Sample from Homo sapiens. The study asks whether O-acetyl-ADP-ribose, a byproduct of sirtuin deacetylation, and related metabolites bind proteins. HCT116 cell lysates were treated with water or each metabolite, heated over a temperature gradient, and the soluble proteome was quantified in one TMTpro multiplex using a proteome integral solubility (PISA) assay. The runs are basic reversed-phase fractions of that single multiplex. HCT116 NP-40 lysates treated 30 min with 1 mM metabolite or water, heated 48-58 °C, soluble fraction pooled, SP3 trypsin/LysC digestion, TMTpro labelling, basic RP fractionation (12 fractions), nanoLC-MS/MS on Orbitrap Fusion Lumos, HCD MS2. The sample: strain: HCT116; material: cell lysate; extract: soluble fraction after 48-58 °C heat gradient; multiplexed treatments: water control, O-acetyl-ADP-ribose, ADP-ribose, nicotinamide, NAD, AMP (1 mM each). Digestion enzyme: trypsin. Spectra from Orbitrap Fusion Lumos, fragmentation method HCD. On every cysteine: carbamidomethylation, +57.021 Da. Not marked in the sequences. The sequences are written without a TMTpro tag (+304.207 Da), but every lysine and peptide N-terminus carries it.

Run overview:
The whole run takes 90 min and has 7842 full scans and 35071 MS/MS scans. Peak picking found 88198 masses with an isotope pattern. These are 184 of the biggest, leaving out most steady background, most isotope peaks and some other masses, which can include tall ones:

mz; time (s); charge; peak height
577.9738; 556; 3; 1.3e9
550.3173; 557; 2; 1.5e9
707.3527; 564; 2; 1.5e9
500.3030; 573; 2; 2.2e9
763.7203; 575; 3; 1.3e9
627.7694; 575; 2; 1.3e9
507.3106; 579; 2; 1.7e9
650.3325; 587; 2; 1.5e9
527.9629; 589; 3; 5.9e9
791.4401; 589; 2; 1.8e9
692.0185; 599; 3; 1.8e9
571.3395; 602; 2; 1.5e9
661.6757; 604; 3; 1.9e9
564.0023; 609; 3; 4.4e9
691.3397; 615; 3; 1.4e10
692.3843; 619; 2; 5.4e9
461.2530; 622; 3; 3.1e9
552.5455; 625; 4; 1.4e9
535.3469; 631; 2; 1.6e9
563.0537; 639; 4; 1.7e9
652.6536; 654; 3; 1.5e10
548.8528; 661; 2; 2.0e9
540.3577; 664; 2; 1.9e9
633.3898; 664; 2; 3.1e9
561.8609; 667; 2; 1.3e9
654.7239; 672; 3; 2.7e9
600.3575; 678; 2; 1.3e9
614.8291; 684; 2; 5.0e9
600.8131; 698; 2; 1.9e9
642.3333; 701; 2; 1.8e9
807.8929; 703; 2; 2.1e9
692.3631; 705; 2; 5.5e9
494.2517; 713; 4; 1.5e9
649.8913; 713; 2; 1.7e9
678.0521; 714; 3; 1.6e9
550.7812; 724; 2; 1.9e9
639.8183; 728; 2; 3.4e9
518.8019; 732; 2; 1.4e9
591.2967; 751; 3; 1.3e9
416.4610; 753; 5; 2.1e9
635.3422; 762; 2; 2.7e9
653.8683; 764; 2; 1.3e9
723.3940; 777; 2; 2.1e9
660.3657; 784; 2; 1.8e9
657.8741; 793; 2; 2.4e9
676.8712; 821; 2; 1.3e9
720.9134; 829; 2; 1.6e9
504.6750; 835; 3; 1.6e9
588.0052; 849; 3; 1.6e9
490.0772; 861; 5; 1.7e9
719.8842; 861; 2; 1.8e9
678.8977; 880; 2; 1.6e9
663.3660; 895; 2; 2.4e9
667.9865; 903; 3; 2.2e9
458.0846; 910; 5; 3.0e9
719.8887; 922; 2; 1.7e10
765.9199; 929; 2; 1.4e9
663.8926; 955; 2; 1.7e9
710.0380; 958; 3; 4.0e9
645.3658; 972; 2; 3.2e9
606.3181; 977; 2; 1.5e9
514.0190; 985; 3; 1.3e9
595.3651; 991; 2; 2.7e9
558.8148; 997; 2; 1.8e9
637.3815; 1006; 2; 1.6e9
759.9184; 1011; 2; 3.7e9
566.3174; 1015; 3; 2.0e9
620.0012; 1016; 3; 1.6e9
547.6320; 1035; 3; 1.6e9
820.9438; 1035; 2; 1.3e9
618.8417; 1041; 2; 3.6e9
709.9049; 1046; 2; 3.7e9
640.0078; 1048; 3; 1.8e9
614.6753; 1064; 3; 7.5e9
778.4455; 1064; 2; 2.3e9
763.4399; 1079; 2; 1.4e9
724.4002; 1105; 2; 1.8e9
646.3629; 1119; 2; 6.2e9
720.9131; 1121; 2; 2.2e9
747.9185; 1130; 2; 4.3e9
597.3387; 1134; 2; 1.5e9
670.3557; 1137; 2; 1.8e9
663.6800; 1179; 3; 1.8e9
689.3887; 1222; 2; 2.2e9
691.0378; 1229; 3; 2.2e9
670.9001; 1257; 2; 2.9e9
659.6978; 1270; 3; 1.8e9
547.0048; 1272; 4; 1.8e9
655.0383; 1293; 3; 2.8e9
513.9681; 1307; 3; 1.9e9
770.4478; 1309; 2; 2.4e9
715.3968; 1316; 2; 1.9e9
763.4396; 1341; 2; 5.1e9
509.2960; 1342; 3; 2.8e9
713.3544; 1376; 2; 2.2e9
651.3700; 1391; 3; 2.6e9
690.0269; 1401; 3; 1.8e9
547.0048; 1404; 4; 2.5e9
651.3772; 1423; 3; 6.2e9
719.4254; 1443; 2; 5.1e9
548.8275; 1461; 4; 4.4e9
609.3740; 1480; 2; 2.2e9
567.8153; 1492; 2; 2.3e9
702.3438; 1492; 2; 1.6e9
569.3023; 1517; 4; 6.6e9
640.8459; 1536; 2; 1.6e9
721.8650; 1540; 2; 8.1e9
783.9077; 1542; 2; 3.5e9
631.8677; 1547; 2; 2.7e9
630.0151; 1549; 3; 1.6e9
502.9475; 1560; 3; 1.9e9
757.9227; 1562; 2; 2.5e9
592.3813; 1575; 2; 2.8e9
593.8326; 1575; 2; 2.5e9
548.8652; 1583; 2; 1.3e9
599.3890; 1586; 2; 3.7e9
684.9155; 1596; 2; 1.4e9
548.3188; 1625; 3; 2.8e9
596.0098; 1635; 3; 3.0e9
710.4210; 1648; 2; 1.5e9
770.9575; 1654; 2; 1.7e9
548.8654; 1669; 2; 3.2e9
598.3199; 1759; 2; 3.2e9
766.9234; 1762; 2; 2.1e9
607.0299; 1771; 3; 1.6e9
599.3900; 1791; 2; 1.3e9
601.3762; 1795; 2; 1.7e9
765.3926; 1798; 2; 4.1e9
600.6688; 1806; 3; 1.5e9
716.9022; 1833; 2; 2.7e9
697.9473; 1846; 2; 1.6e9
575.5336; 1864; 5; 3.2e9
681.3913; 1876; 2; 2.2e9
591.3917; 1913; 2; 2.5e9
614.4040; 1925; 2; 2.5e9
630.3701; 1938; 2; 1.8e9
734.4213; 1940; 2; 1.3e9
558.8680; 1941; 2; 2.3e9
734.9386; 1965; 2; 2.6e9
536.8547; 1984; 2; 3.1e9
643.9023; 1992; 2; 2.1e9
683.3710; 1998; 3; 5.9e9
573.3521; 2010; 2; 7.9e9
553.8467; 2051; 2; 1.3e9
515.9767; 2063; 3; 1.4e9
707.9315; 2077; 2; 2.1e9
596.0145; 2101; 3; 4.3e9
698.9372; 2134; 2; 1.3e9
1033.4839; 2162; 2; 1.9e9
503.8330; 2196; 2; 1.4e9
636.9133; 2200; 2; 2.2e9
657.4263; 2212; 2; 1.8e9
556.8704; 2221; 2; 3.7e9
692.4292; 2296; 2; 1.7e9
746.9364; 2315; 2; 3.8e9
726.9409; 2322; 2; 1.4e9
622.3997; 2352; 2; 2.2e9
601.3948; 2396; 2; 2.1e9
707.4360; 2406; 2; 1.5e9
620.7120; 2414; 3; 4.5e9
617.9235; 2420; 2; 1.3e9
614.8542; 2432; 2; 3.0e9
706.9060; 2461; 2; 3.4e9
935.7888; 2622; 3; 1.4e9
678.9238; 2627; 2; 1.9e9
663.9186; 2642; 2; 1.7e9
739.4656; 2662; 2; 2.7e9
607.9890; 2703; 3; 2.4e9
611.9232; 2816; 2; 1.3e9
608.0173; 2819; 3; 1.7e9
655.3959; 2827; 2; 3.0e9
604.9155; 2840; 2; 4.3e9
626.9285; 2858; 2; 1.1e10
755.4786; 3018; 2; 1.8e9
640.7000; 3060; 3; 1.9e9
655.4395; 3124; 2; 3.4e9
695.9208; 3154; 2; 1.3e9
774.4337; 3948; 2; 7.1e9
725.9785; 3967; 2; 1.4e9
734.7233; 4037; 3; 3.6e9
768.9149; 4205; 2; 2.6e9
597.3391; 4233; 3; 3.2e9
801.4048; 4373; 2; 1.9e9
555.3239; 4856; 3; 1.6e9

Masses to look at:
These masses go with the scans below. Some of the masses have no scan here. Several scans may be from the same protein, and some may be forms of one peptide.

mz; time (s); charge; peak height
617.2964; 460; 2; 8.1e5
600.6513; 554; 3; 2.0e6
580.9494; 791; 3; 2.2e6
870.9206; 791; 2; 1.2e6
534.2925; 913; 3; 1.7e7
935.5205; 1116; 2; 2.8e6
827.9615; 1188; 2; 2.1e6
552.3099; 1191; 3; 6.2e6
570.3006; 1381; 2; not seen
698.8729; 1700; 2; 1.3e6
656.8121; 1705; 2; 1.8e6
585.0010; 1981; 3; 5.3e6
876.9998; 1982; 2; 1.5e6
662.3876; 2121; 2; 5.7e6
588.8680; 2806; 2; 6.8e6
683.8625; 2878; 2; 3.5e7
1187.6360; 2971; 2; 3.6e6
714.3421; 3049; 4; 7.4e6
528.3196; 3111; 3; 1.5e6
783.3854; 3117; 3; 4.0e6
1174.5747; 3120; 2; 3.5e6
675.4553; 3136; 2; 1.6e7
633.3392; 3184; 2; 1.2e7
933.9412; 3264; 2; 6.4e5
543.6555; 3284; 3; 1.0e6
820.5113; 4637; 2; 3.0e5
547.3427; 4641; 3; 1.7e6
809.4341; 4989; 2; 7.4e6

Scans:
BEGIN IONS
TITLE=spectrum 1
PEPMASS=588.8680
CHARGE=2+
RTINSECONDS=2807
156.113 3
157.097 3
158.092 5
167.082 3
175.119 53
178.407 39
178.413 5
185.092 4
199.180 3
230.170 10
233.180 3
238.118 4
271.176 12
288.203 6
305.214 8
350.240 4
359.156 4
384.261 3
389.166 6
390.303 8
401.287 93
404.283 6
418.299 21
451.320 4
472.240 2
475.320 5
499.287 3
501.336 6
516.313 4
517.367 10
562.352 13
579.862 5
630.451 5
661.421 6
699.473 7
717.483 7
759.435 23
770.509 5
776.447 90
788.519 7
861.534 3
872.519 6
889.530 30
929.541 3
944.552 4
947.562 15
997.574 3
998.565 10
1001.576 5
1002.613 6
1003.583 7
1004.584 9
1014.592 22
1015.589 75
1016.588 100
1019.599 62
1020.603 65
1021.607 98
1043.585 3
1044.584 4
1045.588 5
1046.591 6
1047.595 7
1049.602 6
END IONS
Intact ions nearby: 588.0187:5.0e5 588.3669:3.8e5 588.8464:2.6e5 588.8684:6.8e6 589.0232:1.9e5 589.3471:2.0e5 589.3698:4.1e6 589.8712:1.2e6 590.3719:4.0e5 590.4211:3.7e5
Sequence: IGSVDILR
Match confidence: near certain, 99%
Marked peaks:
* 158.09 = y1-NH3
* 175.12 = y1
* 271.18 = y2-NH3
* 288.20 = y2
* 305.21 = intact tag
* 359.16 = int. GSVD
* 384.26 = y3-NH3
* 390.30 = a1
* 401.29 = y3
* 418.30 = b1
* 475.32 = b2
* 499.29 = y4-NH3
* 516.31 = y4
* 562.35 = b3
* 579.86 = parent-H2O 2+
* 661.42 = b4
* 759.44 = y7
* 776.45 = b5
* 861.53 = a6
* 889.53 = b6
* 1002.61 = b7

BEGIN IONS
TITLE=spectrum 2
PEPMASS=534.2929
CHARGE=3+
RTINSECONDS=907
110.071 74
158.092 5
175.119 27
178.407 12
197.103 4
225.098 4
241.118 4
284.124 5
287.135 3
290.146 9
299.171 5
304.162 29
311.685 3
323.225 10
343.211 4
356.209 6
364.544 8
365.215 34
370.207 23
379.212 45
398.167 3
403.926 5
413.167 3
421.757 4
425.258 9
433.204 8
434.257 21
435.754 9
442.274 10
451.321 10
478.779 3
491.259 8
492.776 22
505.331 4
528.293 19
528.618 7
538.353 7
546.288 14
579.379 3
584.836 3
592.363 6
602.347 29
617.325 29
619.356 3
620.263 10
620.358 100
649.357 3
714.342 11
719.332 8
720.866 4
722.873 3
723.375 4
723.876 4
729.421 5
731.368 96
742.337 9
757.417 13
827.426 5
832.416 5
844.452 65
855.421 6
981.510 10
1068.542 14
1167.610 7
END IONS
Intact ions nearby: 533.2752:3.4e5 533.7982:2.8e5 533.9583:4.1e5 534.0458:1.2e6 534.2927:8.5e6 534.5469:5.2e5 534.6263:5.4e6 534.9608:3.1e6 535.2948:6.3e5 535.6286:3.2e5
Sequence: EVSHLNALEER
Match confidence: near certain, 99%
Marked peaks:
* 110.07 = Imm-H
* 158.09 = y1-NH3
* 175.12 = y1
* 197.10 = int. SH-CO
* 225.10 = int. SH
* 287.14 = y2-NH3
* 299.17 = int. LNA
* 304.16 = y2
* 370.21 = b4-H2O 2+
* 379.21 = b4 2+
* 433.20 = y3
* 434.26 = b1
* 435.75 = b5 2+
* 491.26 = y8 2+
* 492.78 = b6 2+
* 505.33 = a2
* 528.29 = b7 2+
* 528.62 = parent-NH3 3+
* 546.29 = y4
* 584.84 = b8 2+
* 592.36 = a3
* 602.35 = b3-H2O
* 617.33 = y5
* 620.36 = b3
* 649.36 = b9 2+
* 714.34 = y6-NH3
* 729.42 = a4
* 731.37 = y6
* 757.42 = b4
* 827.43 = y7-NH3
* 844.45 = y7
* 981.51 = y8
* 1068.54 = y9
* 1167.61 = y10

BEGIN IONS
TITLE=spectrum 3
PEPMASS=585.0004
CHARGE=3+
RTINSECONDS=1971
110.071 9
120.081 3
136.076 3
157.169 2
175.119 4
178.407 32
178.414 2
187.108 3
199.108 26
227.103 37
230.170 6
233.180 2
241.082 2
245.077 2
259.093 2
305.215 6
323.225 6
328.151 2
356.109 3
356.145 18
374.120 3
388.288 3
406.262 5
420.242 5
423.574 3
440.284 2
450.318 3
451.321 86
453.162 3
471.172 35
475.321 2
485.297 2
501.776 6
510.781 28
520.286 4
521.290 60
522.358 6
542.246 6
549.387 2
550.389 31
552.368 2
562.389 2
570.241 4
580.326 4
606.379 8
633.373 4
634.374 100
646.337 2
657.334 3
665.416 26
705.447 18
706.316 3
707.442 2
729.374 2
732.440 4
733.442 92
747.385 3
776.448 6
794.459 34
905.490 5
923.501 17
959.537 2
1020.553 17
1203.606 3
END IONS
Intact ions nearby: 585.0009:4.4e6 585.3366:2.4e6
Sequence: TDLVPEEDVK
Match confidence: near certain, 99%
Marked peaks:
* 199.11 = int. PE-CO
* 227.10 = int. PE
* 241.08 = int. EE-H2O
* 245.08 = int. ED
* 259.09 = int. EE
* 305.22 = intact tag
* 356.11 = int. EED-H2O
* 356.15 = int. PEE
* 374.12 = int. EED
* 406.26 = b1
* 451.32 = y1
* 471.17 = int. PEED
* 501.78 = y6-H2O 2+
* 510.78 = y6 2+
* 521.29 = b2
* 550.39 = y2
* 570.24 = int. PEEDV
* 606.38 = a3
* 634.37 = b3
* 665.42 = y3
* 705.45 = a4
* 733.44 = b4
* 776.45 = y4-H2O
* 794.46 = y4
* 905.49 = y5-H2O
* 923.50 = y5
* 959.54 = b6
* 1020.55 = y6
* 1203.61 = b8

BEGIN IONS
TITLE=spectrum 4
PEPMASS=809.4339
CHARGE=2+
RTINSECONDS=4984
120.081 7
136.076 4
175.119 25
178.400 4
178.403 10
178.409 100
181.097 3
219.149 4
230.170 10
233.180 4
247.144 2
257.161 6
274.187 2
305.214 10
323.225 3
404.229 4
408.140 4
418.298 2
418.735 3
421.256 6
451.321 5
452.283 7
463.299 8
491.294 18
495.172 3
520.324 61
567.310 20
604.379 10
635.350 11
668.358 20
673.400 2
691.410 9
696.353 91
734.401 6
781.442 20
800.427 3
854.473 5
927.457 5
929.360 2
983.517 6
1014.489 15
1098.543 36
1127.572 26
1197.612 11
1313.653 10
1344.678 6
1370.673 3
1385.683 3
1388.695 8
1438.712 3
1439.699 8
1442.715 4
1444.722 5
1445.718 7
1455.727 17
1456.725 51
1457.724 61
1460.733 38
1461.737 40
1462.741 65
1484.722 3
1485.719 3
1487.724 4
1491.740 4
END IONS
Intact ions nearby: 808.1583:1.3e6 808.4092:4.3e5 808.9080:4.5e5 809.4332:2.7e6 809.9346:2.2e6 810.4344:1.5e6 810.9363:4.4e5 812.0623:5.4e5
Sequence: WLSYEDVFVR
Match confidence: near certain, 99%
Marked peaks:
* 120.08 = Imm-F
* 136.08 = Imm-Y
* 175.12 = y1
* 257.16 = y2-NH3
* 274.19 = y2
* 305.21 = intact tag
* 404.23 = y3-NH3
* 408.14 = int. YED
* 421.26 = y3
* 463.30 = a1
* 491.29 = b1
* 495.17 = int. SYED
* 520.32 = y4
* 604.38 = b2
* 635.35 = y5
* 673.40 = b3-H2O
* 691.41 = b3
* 800.43 = parent-H2O 2+
* 854.47 = b4
* 927.46 = y7
* 983.52 = b5
* 1014.49 = y8
* 1098.54 = b6
* 1127.57 = y9
* 1197.61 = b7
* 1344.68 = b8

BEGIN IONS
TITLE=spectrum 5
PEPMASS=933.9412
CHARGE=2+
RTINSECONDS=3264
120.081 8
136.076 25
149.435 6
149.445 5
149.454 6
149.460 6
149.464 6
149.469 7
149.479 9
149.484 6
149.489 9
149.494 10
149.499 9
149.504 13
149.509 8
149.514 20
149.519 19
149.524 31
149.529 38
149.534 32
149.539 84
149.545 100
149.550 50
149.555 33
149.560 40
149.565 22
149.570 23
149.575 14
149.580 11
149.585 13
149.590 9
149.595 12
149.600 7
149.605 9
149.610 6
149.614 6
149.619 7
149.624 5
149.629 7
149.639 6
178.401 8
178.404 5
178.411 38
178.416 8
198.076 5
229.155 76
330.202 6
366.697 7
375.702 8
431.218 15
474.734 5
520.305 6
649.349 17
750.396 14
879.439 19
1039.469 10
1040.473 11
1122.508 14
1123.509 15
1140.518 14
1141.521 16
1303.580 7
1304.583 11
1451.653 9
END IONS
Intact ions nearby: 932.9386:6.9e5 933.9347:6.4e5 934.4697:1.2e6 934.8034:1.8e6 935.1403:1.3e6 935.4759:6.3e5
Sequence: SQETECTYFSTPL
Match confidence: near certain, 99%
Marked peaks:
* 120.08 = Imm-F
* 136.08 = Imm-Y
* 229.16 = y2
* 330.20 = y3
* 520.31 = b2
* 649.35 = b3
* 750.40 = b4
* 879.44 = b5
* 1039.47 = b6
* 1040.47 = b6 isotope
* 1122.51 = b7-H2O
* 1123.51 = b7-H2O isotope
* 1140.52 = b7
* 1141.52 = b7 isotope
* 1303.58 = b8

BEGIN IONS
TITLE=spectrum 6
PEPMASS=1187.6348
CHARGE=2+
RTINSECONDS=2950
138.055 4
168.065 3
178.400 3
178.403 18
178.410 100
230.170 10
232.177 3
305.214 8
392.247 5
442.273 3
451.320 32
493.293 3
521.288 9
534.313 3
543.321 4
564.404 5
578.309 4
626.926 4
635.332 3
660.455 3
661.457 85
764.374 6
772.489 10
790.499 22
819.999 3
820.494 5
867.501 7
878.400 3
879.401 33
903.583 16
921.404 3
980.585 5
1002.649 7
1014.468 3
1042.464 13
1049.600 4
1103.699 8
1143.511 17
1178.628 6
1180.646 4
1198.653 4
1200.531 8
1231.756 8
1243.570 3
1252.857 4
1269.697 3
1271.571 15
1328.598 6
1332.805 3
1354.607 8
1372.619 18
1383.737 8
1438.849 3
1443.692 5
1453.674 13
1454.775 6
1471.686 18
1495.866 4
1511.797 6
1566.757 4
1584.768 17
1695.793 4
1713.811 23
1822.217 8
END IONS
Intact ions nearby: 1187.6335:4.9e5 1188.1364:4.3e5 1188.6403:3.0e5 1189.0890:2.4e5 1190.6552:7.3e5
Sequence: SEGGEDYTGATVIEPLK
Match confidence: near certain, 99%
Marked peaks:
* 305.21 = intact tag
* 392.25 = b1
* 451.32 = y1
* 493.29 = a2
* 521.29 = b2
* 564.40 = y2
* 578.31 = b3
* 635.33 = b4
* 661.46 = y3
* 764.37 = b5
* 772.49 = y4-H2O
* 790.50 = y4
* 879.40 = b6
* 903.58 = y5
* 1002.65 = y6
* 1014.47 = a7
* 1042.46 = b7
* 1103.70 = y7
* 1143.51 = b8
* 1178.63 = parent-H2O 2+
* 1200.53 = b9
* 1231.76 = y9
* 1243.57 = a10
* 1271.57 = b10
* 1332.81 = y10
* 1354.61 = b11-H2O
* 1372.62 = b11
* 1443.69 = a12
* 1453.67 = b12-H2O
* 1471.69 = b12
* 1495.87 = y11
* 1566.76 = b13-H2O
* 1584.77 = b13
* 1695.79 = b14-H2O
* 1713.81 = b14

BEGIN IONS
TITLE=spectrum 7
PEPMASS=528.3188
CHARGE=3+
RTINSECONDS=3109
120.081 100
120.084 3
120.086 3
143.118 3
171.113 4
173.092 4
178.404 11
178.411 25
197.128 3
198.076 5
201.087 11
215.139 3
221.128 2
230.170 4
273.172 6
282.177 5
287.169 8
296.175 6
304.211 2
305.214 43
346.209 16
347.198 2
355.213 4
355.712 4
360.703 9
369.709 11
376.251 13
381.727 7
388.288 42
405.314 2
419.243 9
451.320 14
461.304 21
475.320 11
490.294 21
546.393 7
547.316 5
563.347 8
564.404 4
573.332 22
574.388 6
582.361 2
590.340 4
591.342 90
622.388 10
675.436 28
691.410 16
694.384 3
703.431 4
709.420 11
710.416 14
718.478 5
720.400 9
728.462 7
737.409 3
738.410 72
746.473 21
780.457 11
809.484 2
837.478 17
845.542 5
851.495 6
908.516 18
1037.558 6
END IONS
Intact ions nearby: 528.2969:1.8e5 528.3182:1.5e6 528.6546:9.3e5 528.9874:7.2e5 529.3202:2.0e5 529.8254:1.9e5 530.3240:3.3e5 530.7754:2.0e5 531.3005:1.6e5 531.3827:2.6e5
Sequence: ANTFVAE[Dehydrated]LK
Match confidence: likely, 80%
Marked peaks:
* 120.08 = Imm-F
* 143.12 = int. VA-CO
* 171.11 = int. VA
* 305.21 = intact tag
* 376.25 = b1
* 451.32 = y1
* 490.29 = b2
* 546.39 = y2-H2O
* 563.35 = a3
* 564.40 = y2
* 573.33 = b3-H2O
* 591.34 = b3
* 675.44 = y3
* 710.42 = a4
* 720.40 = b4-H2O
* 728.46 = y4-H2O
* 738.41 = b4
* 746.47 = y4
* 809.48 = a5
* 837.48 = b5
* 845.54 = y5
* 908.52 = b6

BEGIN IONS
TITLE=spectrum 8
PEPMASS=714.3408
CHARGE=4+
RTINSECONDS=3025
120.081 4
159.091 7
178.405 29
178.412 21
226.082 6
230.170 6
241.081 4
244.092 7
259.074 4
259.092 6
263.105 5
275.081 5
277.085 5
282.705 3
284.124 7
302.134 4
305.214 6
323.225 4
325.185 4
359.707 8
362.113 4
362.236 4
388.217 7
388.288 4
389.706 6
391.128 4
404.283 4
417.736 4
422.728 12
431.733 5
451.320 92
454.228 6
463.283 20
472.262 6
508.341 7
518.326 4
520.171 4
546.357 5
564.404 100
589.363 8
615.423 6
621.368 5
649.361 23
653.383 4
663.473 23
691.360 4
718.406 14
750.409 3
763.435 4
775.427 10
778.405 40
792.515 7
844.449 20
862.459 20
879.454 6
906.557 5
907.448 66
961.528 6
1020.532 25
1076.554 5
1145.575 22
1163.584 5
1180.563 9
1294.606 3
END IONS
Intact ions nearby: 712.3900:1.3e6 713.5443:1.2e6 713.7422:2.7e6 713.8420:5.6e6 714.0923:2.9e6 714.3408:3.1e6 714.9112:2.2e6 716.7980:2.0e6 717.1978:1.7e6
Sequence: GTWEELCNSCEM[Oxidation]ENEVLK with an M+2 precursor
Match confidence: near certain, 98%
Marked peaks:
* 159.09 = Imm-W
* 226.08 = int. EN-H2O
* 241.08 = int. EE-H2O
* 244.09 = int. EN
* 259.07 = int. EM[Oxidation]-H2O
* 259.09 = int. EE
* 275.08 = int. CN
* 277.09 = int. EM[Oxidation]
* 282.71 = y2 2+
* 305.21 = intact tag
* 362.11 = int. CNS
* 362.24 = b1
* 391.13 = int. M[Oxidation]EN
* 451.32 = y1
* 463.28 = b2
* 520.17 = int. EM[Oxidation]EN
* 564.40 = y2
* 621.37 = a3
* 649.36 = b3
* 663.47 = y3
* 750.41 = a4
* 778.41 = b4
* 792.52 = y4
* 879.45 = a5
* 906.56 = y5
* 907.45 = b5
* 1020.53 = b6
* 1180.56 = b7
* 1294.61 = b8

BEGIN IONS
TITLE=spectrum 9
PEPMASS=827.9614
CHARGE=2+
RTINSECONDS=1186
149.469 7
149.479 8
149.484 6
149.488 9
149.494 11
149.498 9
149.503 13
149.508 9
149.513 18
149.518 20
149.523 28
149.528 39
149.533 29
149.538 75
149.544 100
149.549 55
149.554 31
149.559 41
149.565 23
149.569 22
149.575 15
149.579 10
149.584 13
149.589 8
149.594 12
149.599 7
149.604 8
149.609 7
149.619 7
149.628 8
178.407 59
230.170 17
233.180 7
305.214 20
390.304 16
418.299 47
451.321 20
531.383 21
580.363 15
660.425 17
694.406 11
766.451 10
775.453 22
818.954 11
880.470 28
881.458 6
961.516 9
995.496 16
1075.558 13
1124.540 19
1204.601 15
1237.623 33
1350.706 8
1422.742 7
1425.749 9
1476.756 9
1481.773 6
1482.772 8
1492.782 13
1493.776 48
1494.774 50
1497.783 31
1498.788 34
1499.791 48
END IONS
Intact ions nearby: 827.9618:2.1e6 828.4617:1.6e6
Sequence: IIEN[Deamidated]GENEK
Match confidence: near certain, 99%
Marked peaks:
* 305.21 = intact tag
* 390.30 = a1
* 418.30 = b1
* 451.32 = y1
* 531.38 = b2
* 580.36 = y2
* 660.43 = b3
* 694.41 = y3
* 775.45 = b4
* 818.95 = parent-H2O 2+
* 880.47 = y5
* 961.52 = b6
* 995.50 = y6
* 1075.56 = b7
* 1124.54 = y7
* 1204.60 = b8
* 1237.62 = y8

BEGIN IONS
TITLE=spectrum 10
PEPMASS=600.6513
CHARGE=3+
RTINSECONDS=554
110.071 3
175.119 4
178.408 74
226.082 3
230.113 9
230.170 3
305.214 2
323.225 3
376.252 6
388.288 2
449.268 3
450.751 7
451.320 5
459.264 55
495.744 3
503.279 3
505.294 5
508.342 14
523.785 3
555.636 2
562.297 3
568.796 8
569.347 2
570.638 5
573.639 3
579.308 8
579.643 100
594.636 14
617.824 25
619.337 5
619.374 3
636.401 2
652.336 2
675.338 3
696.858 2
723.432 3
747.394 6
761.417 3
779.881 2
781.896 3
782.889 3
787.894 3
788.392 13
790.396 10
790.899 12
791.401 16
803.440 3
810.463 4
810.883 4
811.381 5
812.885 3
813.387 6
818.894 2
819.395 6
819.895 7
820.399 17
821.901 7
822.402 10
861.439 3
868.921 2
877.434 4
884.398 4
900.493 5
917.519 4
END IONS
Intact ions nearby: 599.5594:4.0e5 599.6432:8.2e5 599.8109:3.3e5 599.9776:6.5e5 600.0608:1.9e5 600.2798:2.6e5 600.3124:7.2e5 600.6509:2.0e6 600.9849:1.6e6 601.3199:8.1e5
Sequence: AENQNESSQGK
Match confidence: very likely, 90%
Marked peaks:
* 305.21 = intact tag
* 376.25 = b1
* 451.32 = y1
* 505.29 = b2
* 508.34 = y2
* 619.34 = b3
* 619.37 = y3-NH3
* 636.40 = y3
* 723.43 = y4
* 747.39 = b4
* 810.46 = y5
* 861.44 = b5

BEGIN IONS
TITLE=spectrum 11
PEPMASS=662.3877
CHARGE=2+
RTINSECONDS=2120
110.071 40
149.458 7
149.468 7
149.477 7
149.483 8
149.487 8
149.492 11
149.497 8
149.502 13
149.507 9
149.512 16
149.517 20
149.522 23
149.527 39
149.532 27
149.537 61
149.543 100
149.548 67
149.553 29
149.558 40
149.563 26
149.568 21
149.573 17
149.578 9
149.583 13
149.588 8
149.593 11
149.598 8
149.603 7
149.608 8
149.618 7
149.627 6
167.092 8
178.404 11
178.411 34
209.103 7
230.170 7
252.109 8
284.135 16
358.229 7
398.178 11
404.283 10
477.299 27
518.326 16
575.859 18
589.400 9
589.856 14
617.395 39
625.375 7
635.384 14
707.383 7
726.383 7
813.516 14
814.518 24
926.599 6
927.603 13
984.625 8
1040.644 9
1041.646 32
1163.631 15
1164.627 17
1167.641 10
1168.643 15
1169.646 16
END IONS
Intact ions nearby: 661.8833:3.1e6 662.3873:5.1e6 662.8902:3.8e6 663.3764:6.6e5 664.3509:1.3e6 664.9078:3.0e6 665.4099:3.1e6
Sequence: VNVPVIGGHAG
Match confidence: likely, 65%
Marked peaks:
* 110.07 = Imm-H
* 284.14 = y3
* 398.18 = y5
* 404.28 = b1
* 518.33 = b2
* 589.40 = a3
* 617.40 = b3
* 707.38 = y8
* 813.52 = b5
* 926.60 = b6
* 1040.64 = b8

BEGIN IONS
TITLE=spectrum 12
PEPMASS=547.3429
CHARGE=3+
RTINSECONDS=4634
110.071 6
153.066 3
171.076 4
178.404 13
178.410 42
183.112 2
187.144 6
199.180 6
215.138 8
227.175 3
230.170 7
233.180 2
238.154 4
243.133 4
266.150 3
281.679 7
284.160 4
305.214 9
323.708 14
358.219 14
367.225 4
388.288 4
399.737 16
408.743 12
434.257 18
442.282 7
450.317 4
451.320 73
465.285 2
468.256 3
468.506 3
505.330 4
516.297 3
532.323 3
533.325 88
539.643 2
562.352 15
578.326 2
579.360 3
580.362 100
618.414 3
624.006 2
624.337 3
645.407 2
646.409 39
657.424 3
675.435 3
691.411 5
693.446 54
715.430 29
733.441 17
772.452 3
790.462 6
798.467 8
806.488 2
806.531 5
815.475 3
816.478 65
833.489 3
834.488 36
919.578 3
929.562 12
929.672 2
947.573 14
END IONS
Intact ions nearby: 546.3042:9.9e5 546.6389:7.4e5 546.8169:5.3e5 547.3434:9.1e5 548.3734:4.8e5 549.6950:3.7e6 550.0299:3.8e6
Sequence: EVISTLLEK
Match confidence: near certain, 99%
Marked peaks:
* 187.14 = int. TL-CO
* 199.18 = int. LL-CO
* 215.14 = int. TL
* 227.18 = int. LL
* 243.13 = int. LE
* 281.68 = y2-H2O 2+
* 305.21 = intact tag
* 434.26 = b1
* 451.32 = y1
* 505.33 = a2
* 533.33 = b2
* 562.35 = y2-H2O
* 580.36 = y2
* 618.41 = a3
* 646.41 = b3
* 675.44 = y3-H2O
* 693.45 = y3
* 715.43 = b4-H2O
* 733.44 = b4
* 806.49 = a5
* 806.53 = y4
* 816.48 = b5-H2O
* 834.49 = b5
* 919.58 = a6
* 929.56 = b6-H2O
* 947.57 = b6

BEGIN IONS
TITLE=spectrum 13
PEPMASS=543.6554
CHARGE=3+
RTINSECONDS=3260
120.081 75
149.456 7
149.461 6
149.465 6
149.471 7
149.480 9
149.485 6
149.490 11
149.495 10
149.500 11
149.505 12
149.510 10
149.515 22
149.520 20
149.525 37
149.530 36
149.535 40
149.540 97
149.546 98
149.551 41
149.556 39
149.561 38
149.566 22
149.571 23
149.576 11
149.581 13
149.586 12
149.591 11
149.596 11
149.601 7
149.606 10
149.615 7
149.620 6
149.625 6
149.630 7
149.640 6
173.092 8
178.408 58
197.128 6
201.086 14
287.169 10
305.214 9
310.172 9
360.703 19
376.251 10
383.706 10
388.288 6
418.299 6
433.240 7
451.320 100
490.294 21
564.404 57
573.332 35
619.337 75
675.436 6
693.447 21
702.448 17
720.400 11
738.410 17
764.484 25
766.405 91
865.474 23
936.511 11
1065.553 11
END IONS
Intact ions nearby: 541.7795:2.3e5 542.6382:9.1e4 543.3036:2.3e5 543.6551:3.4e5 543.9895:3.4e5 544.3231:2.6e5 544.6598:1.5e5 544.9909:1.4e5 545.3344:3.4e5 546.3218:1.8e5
Sequence: ANT[Formyl]FVAELK
Match confidence: very likely, 90%
Marked peaks:
* 120.08 = Imm-F
* 305.21 = intact tag
* 376.25 = b1
* 451.32 = y1
* 490.29 = b2
* 564.40 = y2
* 619.34 = b3
* 675.44 = y3-H2O
* 693.45 = y3
* 738.41 = a4
* 764.48 = y4
* 766.41 = b4
* 865.47 = b5
* 936.51 = b6
* 1065.55 = b7

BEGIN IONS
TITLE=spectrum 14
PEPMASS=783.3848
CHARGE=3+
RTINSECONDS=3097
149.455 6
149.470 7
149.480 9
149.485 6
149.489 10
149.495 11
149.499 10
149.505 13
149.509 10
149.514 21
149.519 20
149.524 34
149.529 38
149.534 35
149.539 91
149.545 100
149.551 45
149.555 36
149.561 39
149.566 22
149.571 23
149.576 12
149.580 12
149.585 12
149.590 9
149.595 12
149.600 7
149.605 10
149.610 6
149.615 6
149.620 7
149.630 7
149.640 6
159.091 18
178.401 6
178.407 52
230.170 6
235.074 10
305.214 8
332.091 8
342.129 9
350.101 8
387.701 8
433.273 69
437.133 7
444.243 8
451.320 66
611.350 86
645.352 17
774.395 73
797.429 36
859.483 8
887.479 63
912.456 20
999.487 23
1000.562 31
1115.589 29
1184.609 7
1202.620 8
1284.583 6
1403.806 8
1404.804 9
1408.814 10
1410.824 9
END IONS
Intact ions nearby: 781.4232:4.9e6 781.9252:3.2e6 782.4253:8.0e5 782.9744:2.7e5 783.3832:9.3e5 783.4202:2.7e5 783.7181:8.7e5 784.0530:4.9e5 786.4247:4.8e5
Sequence: QPDELLDSM[Oxidation]SDWCK
Match confidence: near certain, 99%
Marked peaks:
* 159.09 = Imm-W
* 305.21 = intact tag
* 332.09 = int. DSM[Oxidation]-H2O
* 342.13 = int. PDE
* 350.10 = int. DSM[Oxidation]
* 433.27 = b1
* 437.13 = int. DSM[Oxidation]S
* 451.32 = y1
* 611.35 = y2
* 645.35 = b3
* 774.40 = b4
* 797.43 = y3
* 859.48 = a5
* 887.48 = b5
* 912.46 = y4
* 999.49 = y5
* 1000.56 = b6
* 1115.59 = b7
* 1184.61 = b8-H2O
* 1202.62 = b8
* 1284.58 = y8-CH4SO

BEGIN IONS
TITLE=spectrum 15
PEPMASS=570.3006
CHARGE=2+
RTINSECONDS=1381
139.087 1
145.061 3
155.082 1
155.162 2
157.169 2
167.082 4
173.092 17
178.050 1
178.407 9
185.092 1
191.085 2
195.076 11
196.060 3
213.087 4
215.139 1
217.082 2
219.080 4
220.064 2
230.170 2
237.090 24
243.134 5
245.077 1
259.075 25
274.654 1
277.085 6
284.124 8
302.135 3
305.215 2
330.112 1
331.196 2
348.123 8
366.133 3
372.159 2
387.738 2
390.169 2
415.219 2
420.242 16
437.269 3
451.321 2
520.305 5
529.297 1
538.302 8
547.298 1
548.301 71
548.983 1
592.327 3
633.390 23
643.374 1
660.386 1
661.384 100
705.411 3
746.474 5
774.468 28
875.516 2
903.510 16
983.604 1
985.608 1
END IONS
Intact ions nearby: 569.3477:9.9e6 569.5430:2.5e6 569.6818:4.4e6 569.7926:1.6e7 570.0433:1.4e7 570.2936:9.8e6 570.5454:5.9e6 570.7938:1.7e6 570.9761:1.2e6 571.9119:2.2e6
Sequence: DQIIEM[Oxidation]A
Match confidence: near certain, 98%
Marked peaks:
* 173.09 = y2-CH4SO
* 215.14 = int. IE-CO
* 219.08 = y2-H2O
* 237.09 = y2
* 243.13 = int. IE
* 259.08 = int. EM[Oxidation]-H2O
* 277.09 = int. EM[Oxidation]
* 302.14 = y3-CH4SO
* 305.22 = intact tag
* 348.12 = y3-H2O
* 366.13 = y3
* 372.16 = int. IEM[Oxidation]-H2O
* 390.17 = int. IEM[Oxidation]
* 415.22 = y4-CH4SO
* 420.24 = b1
* 520.31 = a2
* 538.30 = parent-CH4SO 2+
* 548.30 = b2
* 633.39 = a3
* 643.37 = b3-H2O
* 661.38 = b3
* 746.47 = a4
* 774.47 = b4
* 875.52 = a5
* 903.51 = b5

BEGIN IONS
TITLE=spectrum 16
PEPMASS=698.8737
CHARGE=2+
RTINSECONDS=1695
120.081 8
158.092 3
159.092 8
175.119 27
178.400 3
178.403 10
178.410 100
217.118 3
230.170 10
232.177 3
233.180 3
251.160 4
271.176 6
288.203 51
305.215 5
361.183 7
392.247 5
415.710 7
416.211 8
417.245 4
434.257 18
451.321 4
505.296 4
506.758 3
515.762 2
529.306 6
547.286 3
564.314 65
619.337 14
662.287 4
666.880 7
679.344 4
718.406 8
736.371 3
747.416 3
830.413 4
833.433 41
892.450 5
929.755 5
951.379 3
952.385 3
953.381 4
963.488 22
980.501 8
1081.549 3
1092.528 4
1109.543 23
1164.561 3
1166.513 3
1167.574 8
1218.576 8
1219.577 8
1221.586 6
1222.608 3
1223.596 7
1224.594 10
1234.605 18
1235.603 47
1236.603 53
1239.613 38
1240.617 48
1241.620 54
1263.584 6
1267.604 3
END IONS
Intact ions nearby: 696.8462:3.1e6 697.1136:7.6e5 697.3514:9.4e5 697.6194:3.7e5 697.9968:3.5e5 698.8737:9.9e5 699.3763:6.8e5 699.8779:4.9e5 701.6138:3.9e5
Sequence: EANVDFEIR
Match confidence: near certain, 99%
Marked peaks:
* 120.08 = Imm-F
* 158.09 = y1-NH3
* 175.12 = y1
* 271.18 = y2-NH3
* 288.20 = y2
* 305.22 = intact tag
* 417.25 = y3
* 434.26 = b1
* 505.30 = b2
* 547.29 = y4-NH3
* 564.31 = y4
* 619.34 = b3
* 679.34 = y5
* 718.41 = b4
* 833.43 = b5
* 892.45 = y7
* 963.49 = y8
* 980.50 = b6
* 1081.55 = a7
* 1109.54 = b7

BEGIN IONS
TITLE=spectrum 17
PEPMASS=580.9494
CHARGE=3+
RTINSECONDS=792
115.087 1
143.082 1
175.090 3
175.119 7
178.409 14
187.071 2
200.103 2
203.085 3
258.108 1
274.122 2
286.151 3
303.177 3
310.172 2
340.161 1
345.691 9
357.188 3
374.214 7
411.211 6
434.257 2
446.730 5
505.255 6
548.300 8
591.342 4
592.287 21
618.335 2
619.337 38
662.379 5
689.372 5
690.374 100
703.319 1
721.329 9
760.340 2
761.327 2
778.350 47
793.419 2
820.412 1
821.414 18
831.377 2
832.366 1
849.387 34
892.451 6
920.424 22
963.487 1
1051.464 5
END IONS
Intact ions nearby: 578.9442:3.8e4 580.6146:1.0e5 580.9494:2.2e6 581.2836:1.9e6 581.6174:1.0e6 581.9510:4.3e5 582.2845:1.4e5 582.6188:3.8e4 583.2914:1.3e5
Sequence: EGGAAMAAGESMAQR
Match confidence: near certain, 99%
Marked peaks:
* 115.09 = int. AA-CO
* 143.08 = int. AA
* 175.09 = int. AM-CO
* 175.12 = y1
* 187.07 = int. GE
* 200.10 = int. AQ
* 203.09 = int. AM
* 258.11 = int. AGE
* 274.12 = int. AAM
* 286.15 = y2-NH3
* 303.18 = y2
* 357.19 = y3-NH3
* 374.21 = y3
* 434.26 = b1
* 505.26 = y4
* 548.30 = b3
* 591.34 = a4
* 592.29 = y5
* 619.34 = b4
* 662.38 = a5
* 690.37 = b5
* 703.32 = y6-H2O
* 721.33 = y6
* 760.34 = y7-H2O
* 761.33 = y7-NH3
* 778.35 = y7
* 793.42 = a6
* 821.41 = b6
* 831.38 = y8-H2O
* 832.37 = y8-NH3
* 849.39 = y8
* 892.45 = b7
* 920.42 = y9
* 963.49 = b8
* 1051.46 = y10

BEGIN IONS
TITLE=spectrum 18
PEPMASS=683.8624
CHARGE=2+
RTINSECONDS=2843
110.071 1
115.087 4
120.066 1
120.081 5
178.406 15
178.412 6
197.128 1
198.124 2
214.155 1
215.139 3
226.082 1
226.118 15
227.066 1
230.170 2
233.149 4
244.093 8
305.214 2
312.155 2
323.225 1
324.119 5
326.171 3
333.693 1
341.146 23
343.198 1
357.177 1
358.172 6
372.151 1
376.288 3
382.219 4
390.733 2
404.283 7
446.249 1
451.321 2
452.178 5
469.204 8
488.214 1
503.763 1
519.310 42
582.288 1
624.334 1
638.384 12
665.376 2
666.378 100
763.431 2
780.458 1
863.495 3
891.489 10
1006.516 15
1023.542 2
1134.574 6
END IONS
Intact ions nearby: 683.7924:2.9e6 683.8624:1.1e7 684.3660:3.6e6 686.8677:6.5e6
Sequence: VDFPQDQLT
Match confidence: near certain, 99%
Marked peaks:
* 120.07 = y1
* 120.08 = Imm-F
* 198.12 = int. PQ-CO
* 215.14 = y2-H2O
* 226.12 = int. PQ
* 233.15 = y2
* 244.09 = int. QD
* 305.21 = intact tag
* 341.15 = int. PQD
* 343.20 = y3-H2O
* 357.18 = int. DQL
* 372.15 = int. QDQ
* 376.29 = a1
* 404.28 = b1
* 469.20 = int. PQDQ
* 488.21 = int. DFPQ
* 519.31 = b2
* 582.29 = int. PQDQL
* 638.38 = a3
* 666.38 = b3
* 763.43 = b4
* 863.50 = a5
* 891.49 = b5
* 1006.52 = b6
* 1134.57 = b7

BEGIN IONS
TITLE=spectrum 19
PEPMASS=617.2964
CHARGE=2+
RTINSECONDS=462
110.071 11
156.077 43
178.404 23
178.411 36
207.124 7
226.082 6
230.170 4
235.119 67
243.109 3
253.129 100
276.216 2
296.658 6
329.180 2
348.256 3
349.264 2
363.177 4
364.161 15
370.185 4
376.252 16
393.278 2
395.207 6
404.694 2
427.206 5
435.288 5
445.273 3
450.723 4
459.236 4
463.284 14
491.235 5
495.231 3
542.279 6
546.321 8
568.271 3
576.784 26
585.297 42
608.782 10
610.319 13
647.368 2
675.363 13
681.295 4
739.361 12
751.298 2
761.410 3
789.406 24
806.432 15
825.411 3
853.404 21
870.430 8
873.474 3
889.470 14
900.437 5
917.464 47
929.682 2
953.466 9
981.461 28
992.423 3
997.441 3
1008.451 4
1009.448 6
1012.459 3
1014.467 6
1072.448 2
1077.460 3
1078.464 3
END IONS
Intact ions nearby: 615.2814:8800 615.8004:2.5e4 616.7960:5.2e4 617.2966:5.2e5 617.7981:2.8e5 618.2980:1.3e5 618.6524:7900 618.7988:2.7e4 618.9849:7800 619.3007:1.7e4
Sequence: ASM[Oxidation]ENQPH
Match confidence: near certain, 99%
Marked peaks:
* 110.07 = Imm-H
* 156.08 = y1
* 235.12 = y2-H2O
* 253.13 = y2
* 348.26 = a1
* 363.18 = y3-H2O
* 364.16 = y3-NH3
* 376.25 = b1
* 435.29 = a2
* 445.27 = b2-H2O
* 463.28 = b2
* 495.23 = y4
* 546.32 = b3-CH4SO
* 585.30 = parent-CH4SO 2+
* 608.78 = parent-NH3 2+
* 610.32 = b3
* 675.36 = b4-CH4SO
* 739.36 = b4
* 789.41 = b5-CH4SO
* 825.41 = a5
* 853.40 = b5
* 917.46 = b6-CH4SO
* 953.47 = a6
* 981.46 = b6

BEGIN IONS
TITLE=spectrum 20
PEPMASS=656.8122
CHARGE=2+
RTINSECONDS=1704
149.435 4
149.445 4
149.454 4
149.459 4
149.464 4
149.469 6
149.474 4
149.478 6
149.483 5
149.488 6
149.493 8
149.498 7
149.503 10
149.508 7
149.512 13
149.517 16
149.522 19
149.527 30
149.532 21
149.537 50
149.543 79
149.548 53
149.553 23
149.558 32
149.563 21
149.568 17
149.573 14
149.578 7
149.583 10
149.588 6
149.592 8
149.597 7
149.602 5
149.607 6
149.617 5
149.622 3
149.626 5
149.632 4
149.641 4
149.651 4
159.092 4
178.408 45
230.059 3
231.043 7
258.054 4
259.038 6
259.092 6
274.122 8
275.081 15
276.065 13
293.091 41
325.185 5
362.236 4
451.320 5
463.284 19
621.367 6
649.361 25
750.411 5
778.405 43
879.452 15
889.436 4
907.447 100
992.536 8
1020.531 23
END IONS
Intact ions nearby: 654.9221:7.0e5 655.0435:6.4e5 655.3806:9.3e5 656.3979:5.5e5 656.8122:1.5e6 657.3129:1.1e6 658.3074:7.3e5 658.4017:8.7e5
Sequence: GTWEELCN
Match confidence: near certain, 98%
Marked peaks:
* 159.09 = Imm-W
* 275.08 = y2-H2O
* 276.07 = y2-NH3
* 293.09 = y2
* 362.24 = b1
* 463.28 = b2
* 621.37 = a3
* 649.36 = b3
* 750.41 = a4
* 778.41 = b4
* 879.45 = a5
* 889.44 = b5-H2O
* 907.45 = b5
* 992.54 = a6
* 1020.53 = b6

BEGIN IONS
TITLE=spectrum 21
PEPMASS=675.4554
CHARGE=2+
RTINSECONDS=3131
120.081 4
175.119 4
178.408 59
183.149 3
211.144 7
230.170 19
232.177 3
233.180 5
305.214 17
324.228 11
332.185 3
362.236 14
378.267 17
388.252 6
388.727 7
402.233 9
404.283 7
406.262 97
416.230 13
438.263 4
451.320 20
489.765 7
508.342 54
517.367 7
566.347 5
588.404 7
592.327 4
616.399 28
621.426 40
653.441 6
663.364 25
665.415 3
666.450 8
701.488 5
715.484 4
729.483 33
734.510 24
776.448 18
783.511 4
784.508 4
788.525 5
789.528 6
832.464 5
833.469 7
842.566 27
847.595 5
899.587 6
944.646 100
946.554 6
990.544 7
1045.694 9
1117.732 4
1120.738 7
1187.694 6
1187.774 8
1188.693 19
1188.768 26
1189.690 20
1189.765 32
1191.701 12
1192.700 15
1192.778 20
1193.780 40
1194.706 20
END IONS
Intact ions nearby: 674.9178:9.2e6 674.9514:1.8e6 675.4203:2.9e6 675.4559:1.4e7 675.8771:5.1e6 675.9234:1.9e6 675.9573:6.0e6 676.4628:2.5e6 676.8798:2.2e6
Sequence: TPLLLGK
Match confidence: near certain, 99%
Marked peaks:
* 183.15 = int. PL-CO
* 211.14 = int. PL
* 305.21 = intact tag
* 324.23 = int. PLL
* 378.27 = a1
* 406.26 = b1
* 451.32 = y1
* 508.34 = y2
* 588.40 = a3
* 616.40 = b3
* 621.43 = y3
* 666.45 = parent-H2O 2+
* 701.49 = a4
* 729.48 = b4
* 734.51 = y4
* 842.57 = b5
* 847.60 = y5
* 899.59 = b6
* 944.65 = y6

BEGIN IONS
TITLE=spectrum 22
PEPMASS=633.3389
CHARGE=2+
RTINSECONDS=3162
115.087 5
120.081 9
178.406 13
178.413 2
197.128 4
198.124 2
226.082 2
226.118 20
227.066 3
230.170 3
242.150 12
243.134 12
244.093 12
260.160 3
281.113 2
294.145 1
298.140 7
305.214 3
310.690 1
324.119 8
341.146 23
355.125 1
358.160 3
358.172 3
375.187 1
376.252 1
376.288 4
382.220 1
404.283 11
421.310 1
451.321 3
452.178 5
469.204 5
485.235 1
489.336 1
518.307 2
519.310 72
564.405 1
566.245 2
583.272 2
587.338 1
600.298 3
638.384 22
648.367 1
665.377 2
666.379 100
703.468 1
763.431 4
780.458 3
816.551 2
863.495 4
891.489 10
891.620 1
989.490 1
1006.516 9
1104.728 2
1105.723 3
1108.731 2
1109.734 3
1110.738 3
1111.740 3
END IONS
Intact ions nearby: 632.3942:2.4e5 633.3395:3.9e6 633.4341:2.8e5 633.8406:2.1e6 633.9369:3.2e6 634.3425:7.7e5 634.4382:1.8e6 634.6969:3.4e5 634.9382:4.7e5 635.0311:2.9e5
Relative to scan 18, the neutral mass is about 101.05 Da lighter. Recurring here: that scan's b1, b2, b3, b4, b5 and b6.
Sequence: VDFPQDQL
Match confidence: near certain, 99%
Marked peaks:
* 120.08 = Imm-F
* 198.12 = int. PQ-CO
* 226.12 = int. PQ
* 242.15 = y2-H2O
* 243.13 = y2-NH3
* 244.09 = int. QD
* 260.16 = y2
* 305.21 = intact tag
* 341.15 = int. PQD
* 358.16 = y3-NH3
* 375.19 = y3
* 376.29 = a1
* 404.28 = b1
* 469.20 = int. PQDQ
* 485.24 = y4-H2O
* 519.31 = b2
* 583.27 = y5-NH3
* 600.30 = y5
* 638.38 = a3
* 648.37 = b3-H2O
* 666.38 = b3
* 763.43 = b4
* 863.50 = a5
* 891.49 = b5
* 989.49 = b6-NH3
* 1006.52 = b6

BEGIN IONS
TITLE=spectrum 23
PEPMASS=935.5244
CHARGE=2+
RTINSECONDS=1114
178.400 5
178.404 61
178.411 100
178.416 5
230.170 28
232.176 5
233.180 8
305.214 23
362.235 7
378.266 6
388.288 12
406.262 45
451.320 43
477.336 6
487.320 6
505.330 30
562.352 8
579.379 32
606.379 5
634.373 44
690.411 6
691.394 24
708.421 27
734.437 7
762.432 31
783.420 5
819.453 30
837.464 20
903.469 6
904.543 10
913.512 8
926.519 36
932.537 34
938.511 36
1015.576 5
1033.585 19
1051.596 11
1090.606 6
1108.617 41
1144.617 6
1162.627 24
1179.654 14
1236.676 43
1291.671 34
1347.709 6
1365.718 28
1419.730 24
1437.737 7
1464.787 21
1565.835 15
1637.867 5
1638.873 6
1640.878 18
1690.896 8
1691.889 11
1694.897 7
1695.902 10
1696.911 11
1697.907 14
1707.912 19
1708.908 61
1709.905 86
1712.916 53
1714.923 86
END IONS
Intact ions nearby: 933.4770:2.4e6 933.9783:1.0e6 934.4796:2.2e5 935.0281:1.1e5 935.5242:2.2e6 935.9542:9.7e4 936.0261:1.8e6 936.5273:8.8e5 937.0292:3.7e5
Sequence: TVEGAGLTEEQK
Match confidence: near certain, 99%
Marked peaks:
* 305.21 = intact tag
* 378.27 = a1
* 406.26 = b1
* 451.32 = y1
* 477.34 = a2
* 487.32 = b2-H2O
* 505.33 = b2
* 562.35 = y2-NH3
* 579.38 = y2
* 606.38 = a3
* 634.37 = b3
* 690.41 = y3-H2O
* 691.39 = b4
* 708.42 = y3
* 734.44 = a5
* 762.43 = b5
* 819.45 = b6
* 837.46 = y4
* 904.54 = a7
* 926.52 = parent-H2O 2+
* 932.54 = b7
* 938.51 = y5
* 1015.58 = b8-H2O
* 1033.59 = b8
* 1051.60 = y6
* 1090.61 = y7-H2O
* 1108.62 = y7
* 1144.62 = b9-H2O
* 1162.63 = b9
* 1179.65 = y8
* 1236.68 = y9
* 1291.67 = b10
* 1347.71 = y10-H2O
* 1365.72 = y10
* 1419.73 = b11
* 1464.79 = y11

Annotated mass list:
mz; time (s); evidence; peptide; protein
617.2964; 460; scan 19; ASM[Oxidation]ENQPH; ACSL3
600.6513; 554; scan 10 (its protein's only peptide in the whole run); AENQNESSQGK; TLK1 (rests on one peptide)
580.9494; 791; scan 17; EGGAAMAAGESMAQR; REXO2
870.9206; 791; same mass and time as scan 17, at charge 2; EGGAAMAAGESMAQR; REXO2
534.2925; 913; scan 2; EVSHLNALEER; POLD1
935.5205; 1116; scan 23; TVEGAGLTEEQK; TGM2
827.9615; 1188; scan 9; IIEN[Deamidated]GENEK; REXO2
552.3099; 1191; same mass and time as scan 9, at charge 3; IIEN[Deamidated]GENEK; REXO2
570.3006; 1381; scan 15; DQIIEM[Oxidation]A; REXO2
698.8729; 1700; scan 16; EANVDFEIR; POLD1
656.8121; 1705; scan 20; GTWEELCN; ACSL3
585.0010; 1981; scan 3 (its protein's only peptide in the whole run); TDLVPEEDVK; ZNG1E (or a close relative) (rests on one peptide)
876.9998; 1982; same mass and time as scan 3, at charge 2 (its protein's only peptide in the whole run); TDLVPEEDVK; ZNG1E (or a close relative) (rests on one peptide)
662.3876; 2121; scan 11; VNVPVIGGHAG (uncertain); MDH2, if the peptide is right
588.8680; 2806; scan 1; IGSVDILR; TGM2
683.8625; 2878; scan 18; VDFPQDQLT; MDH2
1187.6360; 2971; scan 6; SEGGEDYTGATVIEPLK; POLD1
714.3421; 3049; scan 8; GTWEELCNSCEM[Oxidation]ENEVLK with an M+2 precursor; ACSL3
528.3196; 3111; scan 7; ANTFVAE[Dehydrated]LK (uncertain); MDH2, if the peptide is right
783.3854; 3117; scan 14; QPDELLDSM[Oxidation]SDWCK; REXO2
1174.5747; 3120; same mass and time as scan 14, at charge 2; QPDELLDSM[Oxidation]SDWCK; REXO2
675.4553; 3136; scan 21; TPLLLGK; MDH2
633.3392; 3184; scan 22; VDFPQDQL; MDH2
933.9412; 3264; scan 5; SQETECTYFSTPL; MDH2
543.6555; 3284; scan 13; ANT[Formyl]FVAELK; MDH2
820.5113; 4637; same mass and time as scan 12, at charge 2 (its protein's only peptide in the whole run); EVISTLLEK; MYO9B (rests on one peptide)
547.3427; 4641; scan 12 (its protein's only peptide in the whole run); EVISTLLEK; MYO9B (rests on one peptide)
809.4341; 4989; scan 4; WLSYEDVFVR; ACSL3

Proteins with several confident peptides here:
- Scans 1 and 23: 2 peptides of Protein-glutamine gamma-glutamyltransferase 2 (TGM2, P21980). These scans cover residues 255-262 and 623-634 of its 687 residues.
- Scans 2, 6 and 16: 3 peptides of DNA polymerase delta catalytic subunit (POLD1, P28340). These scans cover residues 245-253, 575-591 and 1040-1050 of its 1107 residues.
- Scans 4, 8, 19 and 20: 4 peptides of Fatty acid CoA ligase Acsl3 (ACSL3, O95573). These scans cover residues 134-143, 266-273 and 643-660 of its 720 residues.
- Scans 5, 13, 18, 21 and 22: 5 peptides of Malate dehydrogenase, mitochondrial (MDH2, P40926). These scans cover residues 177-185, 216-224 and 280-296 of its 338 residues. Scans 7 and 11 may belong here too.
- Scans 9, 14, 15 and 17: 4 peptides of Oligoribonuclease, mitochondrial (REXO2, Q9Y3B8). These scans cover residues 28-42, 58-64, 85-98 and 226-234 of its 237 residues.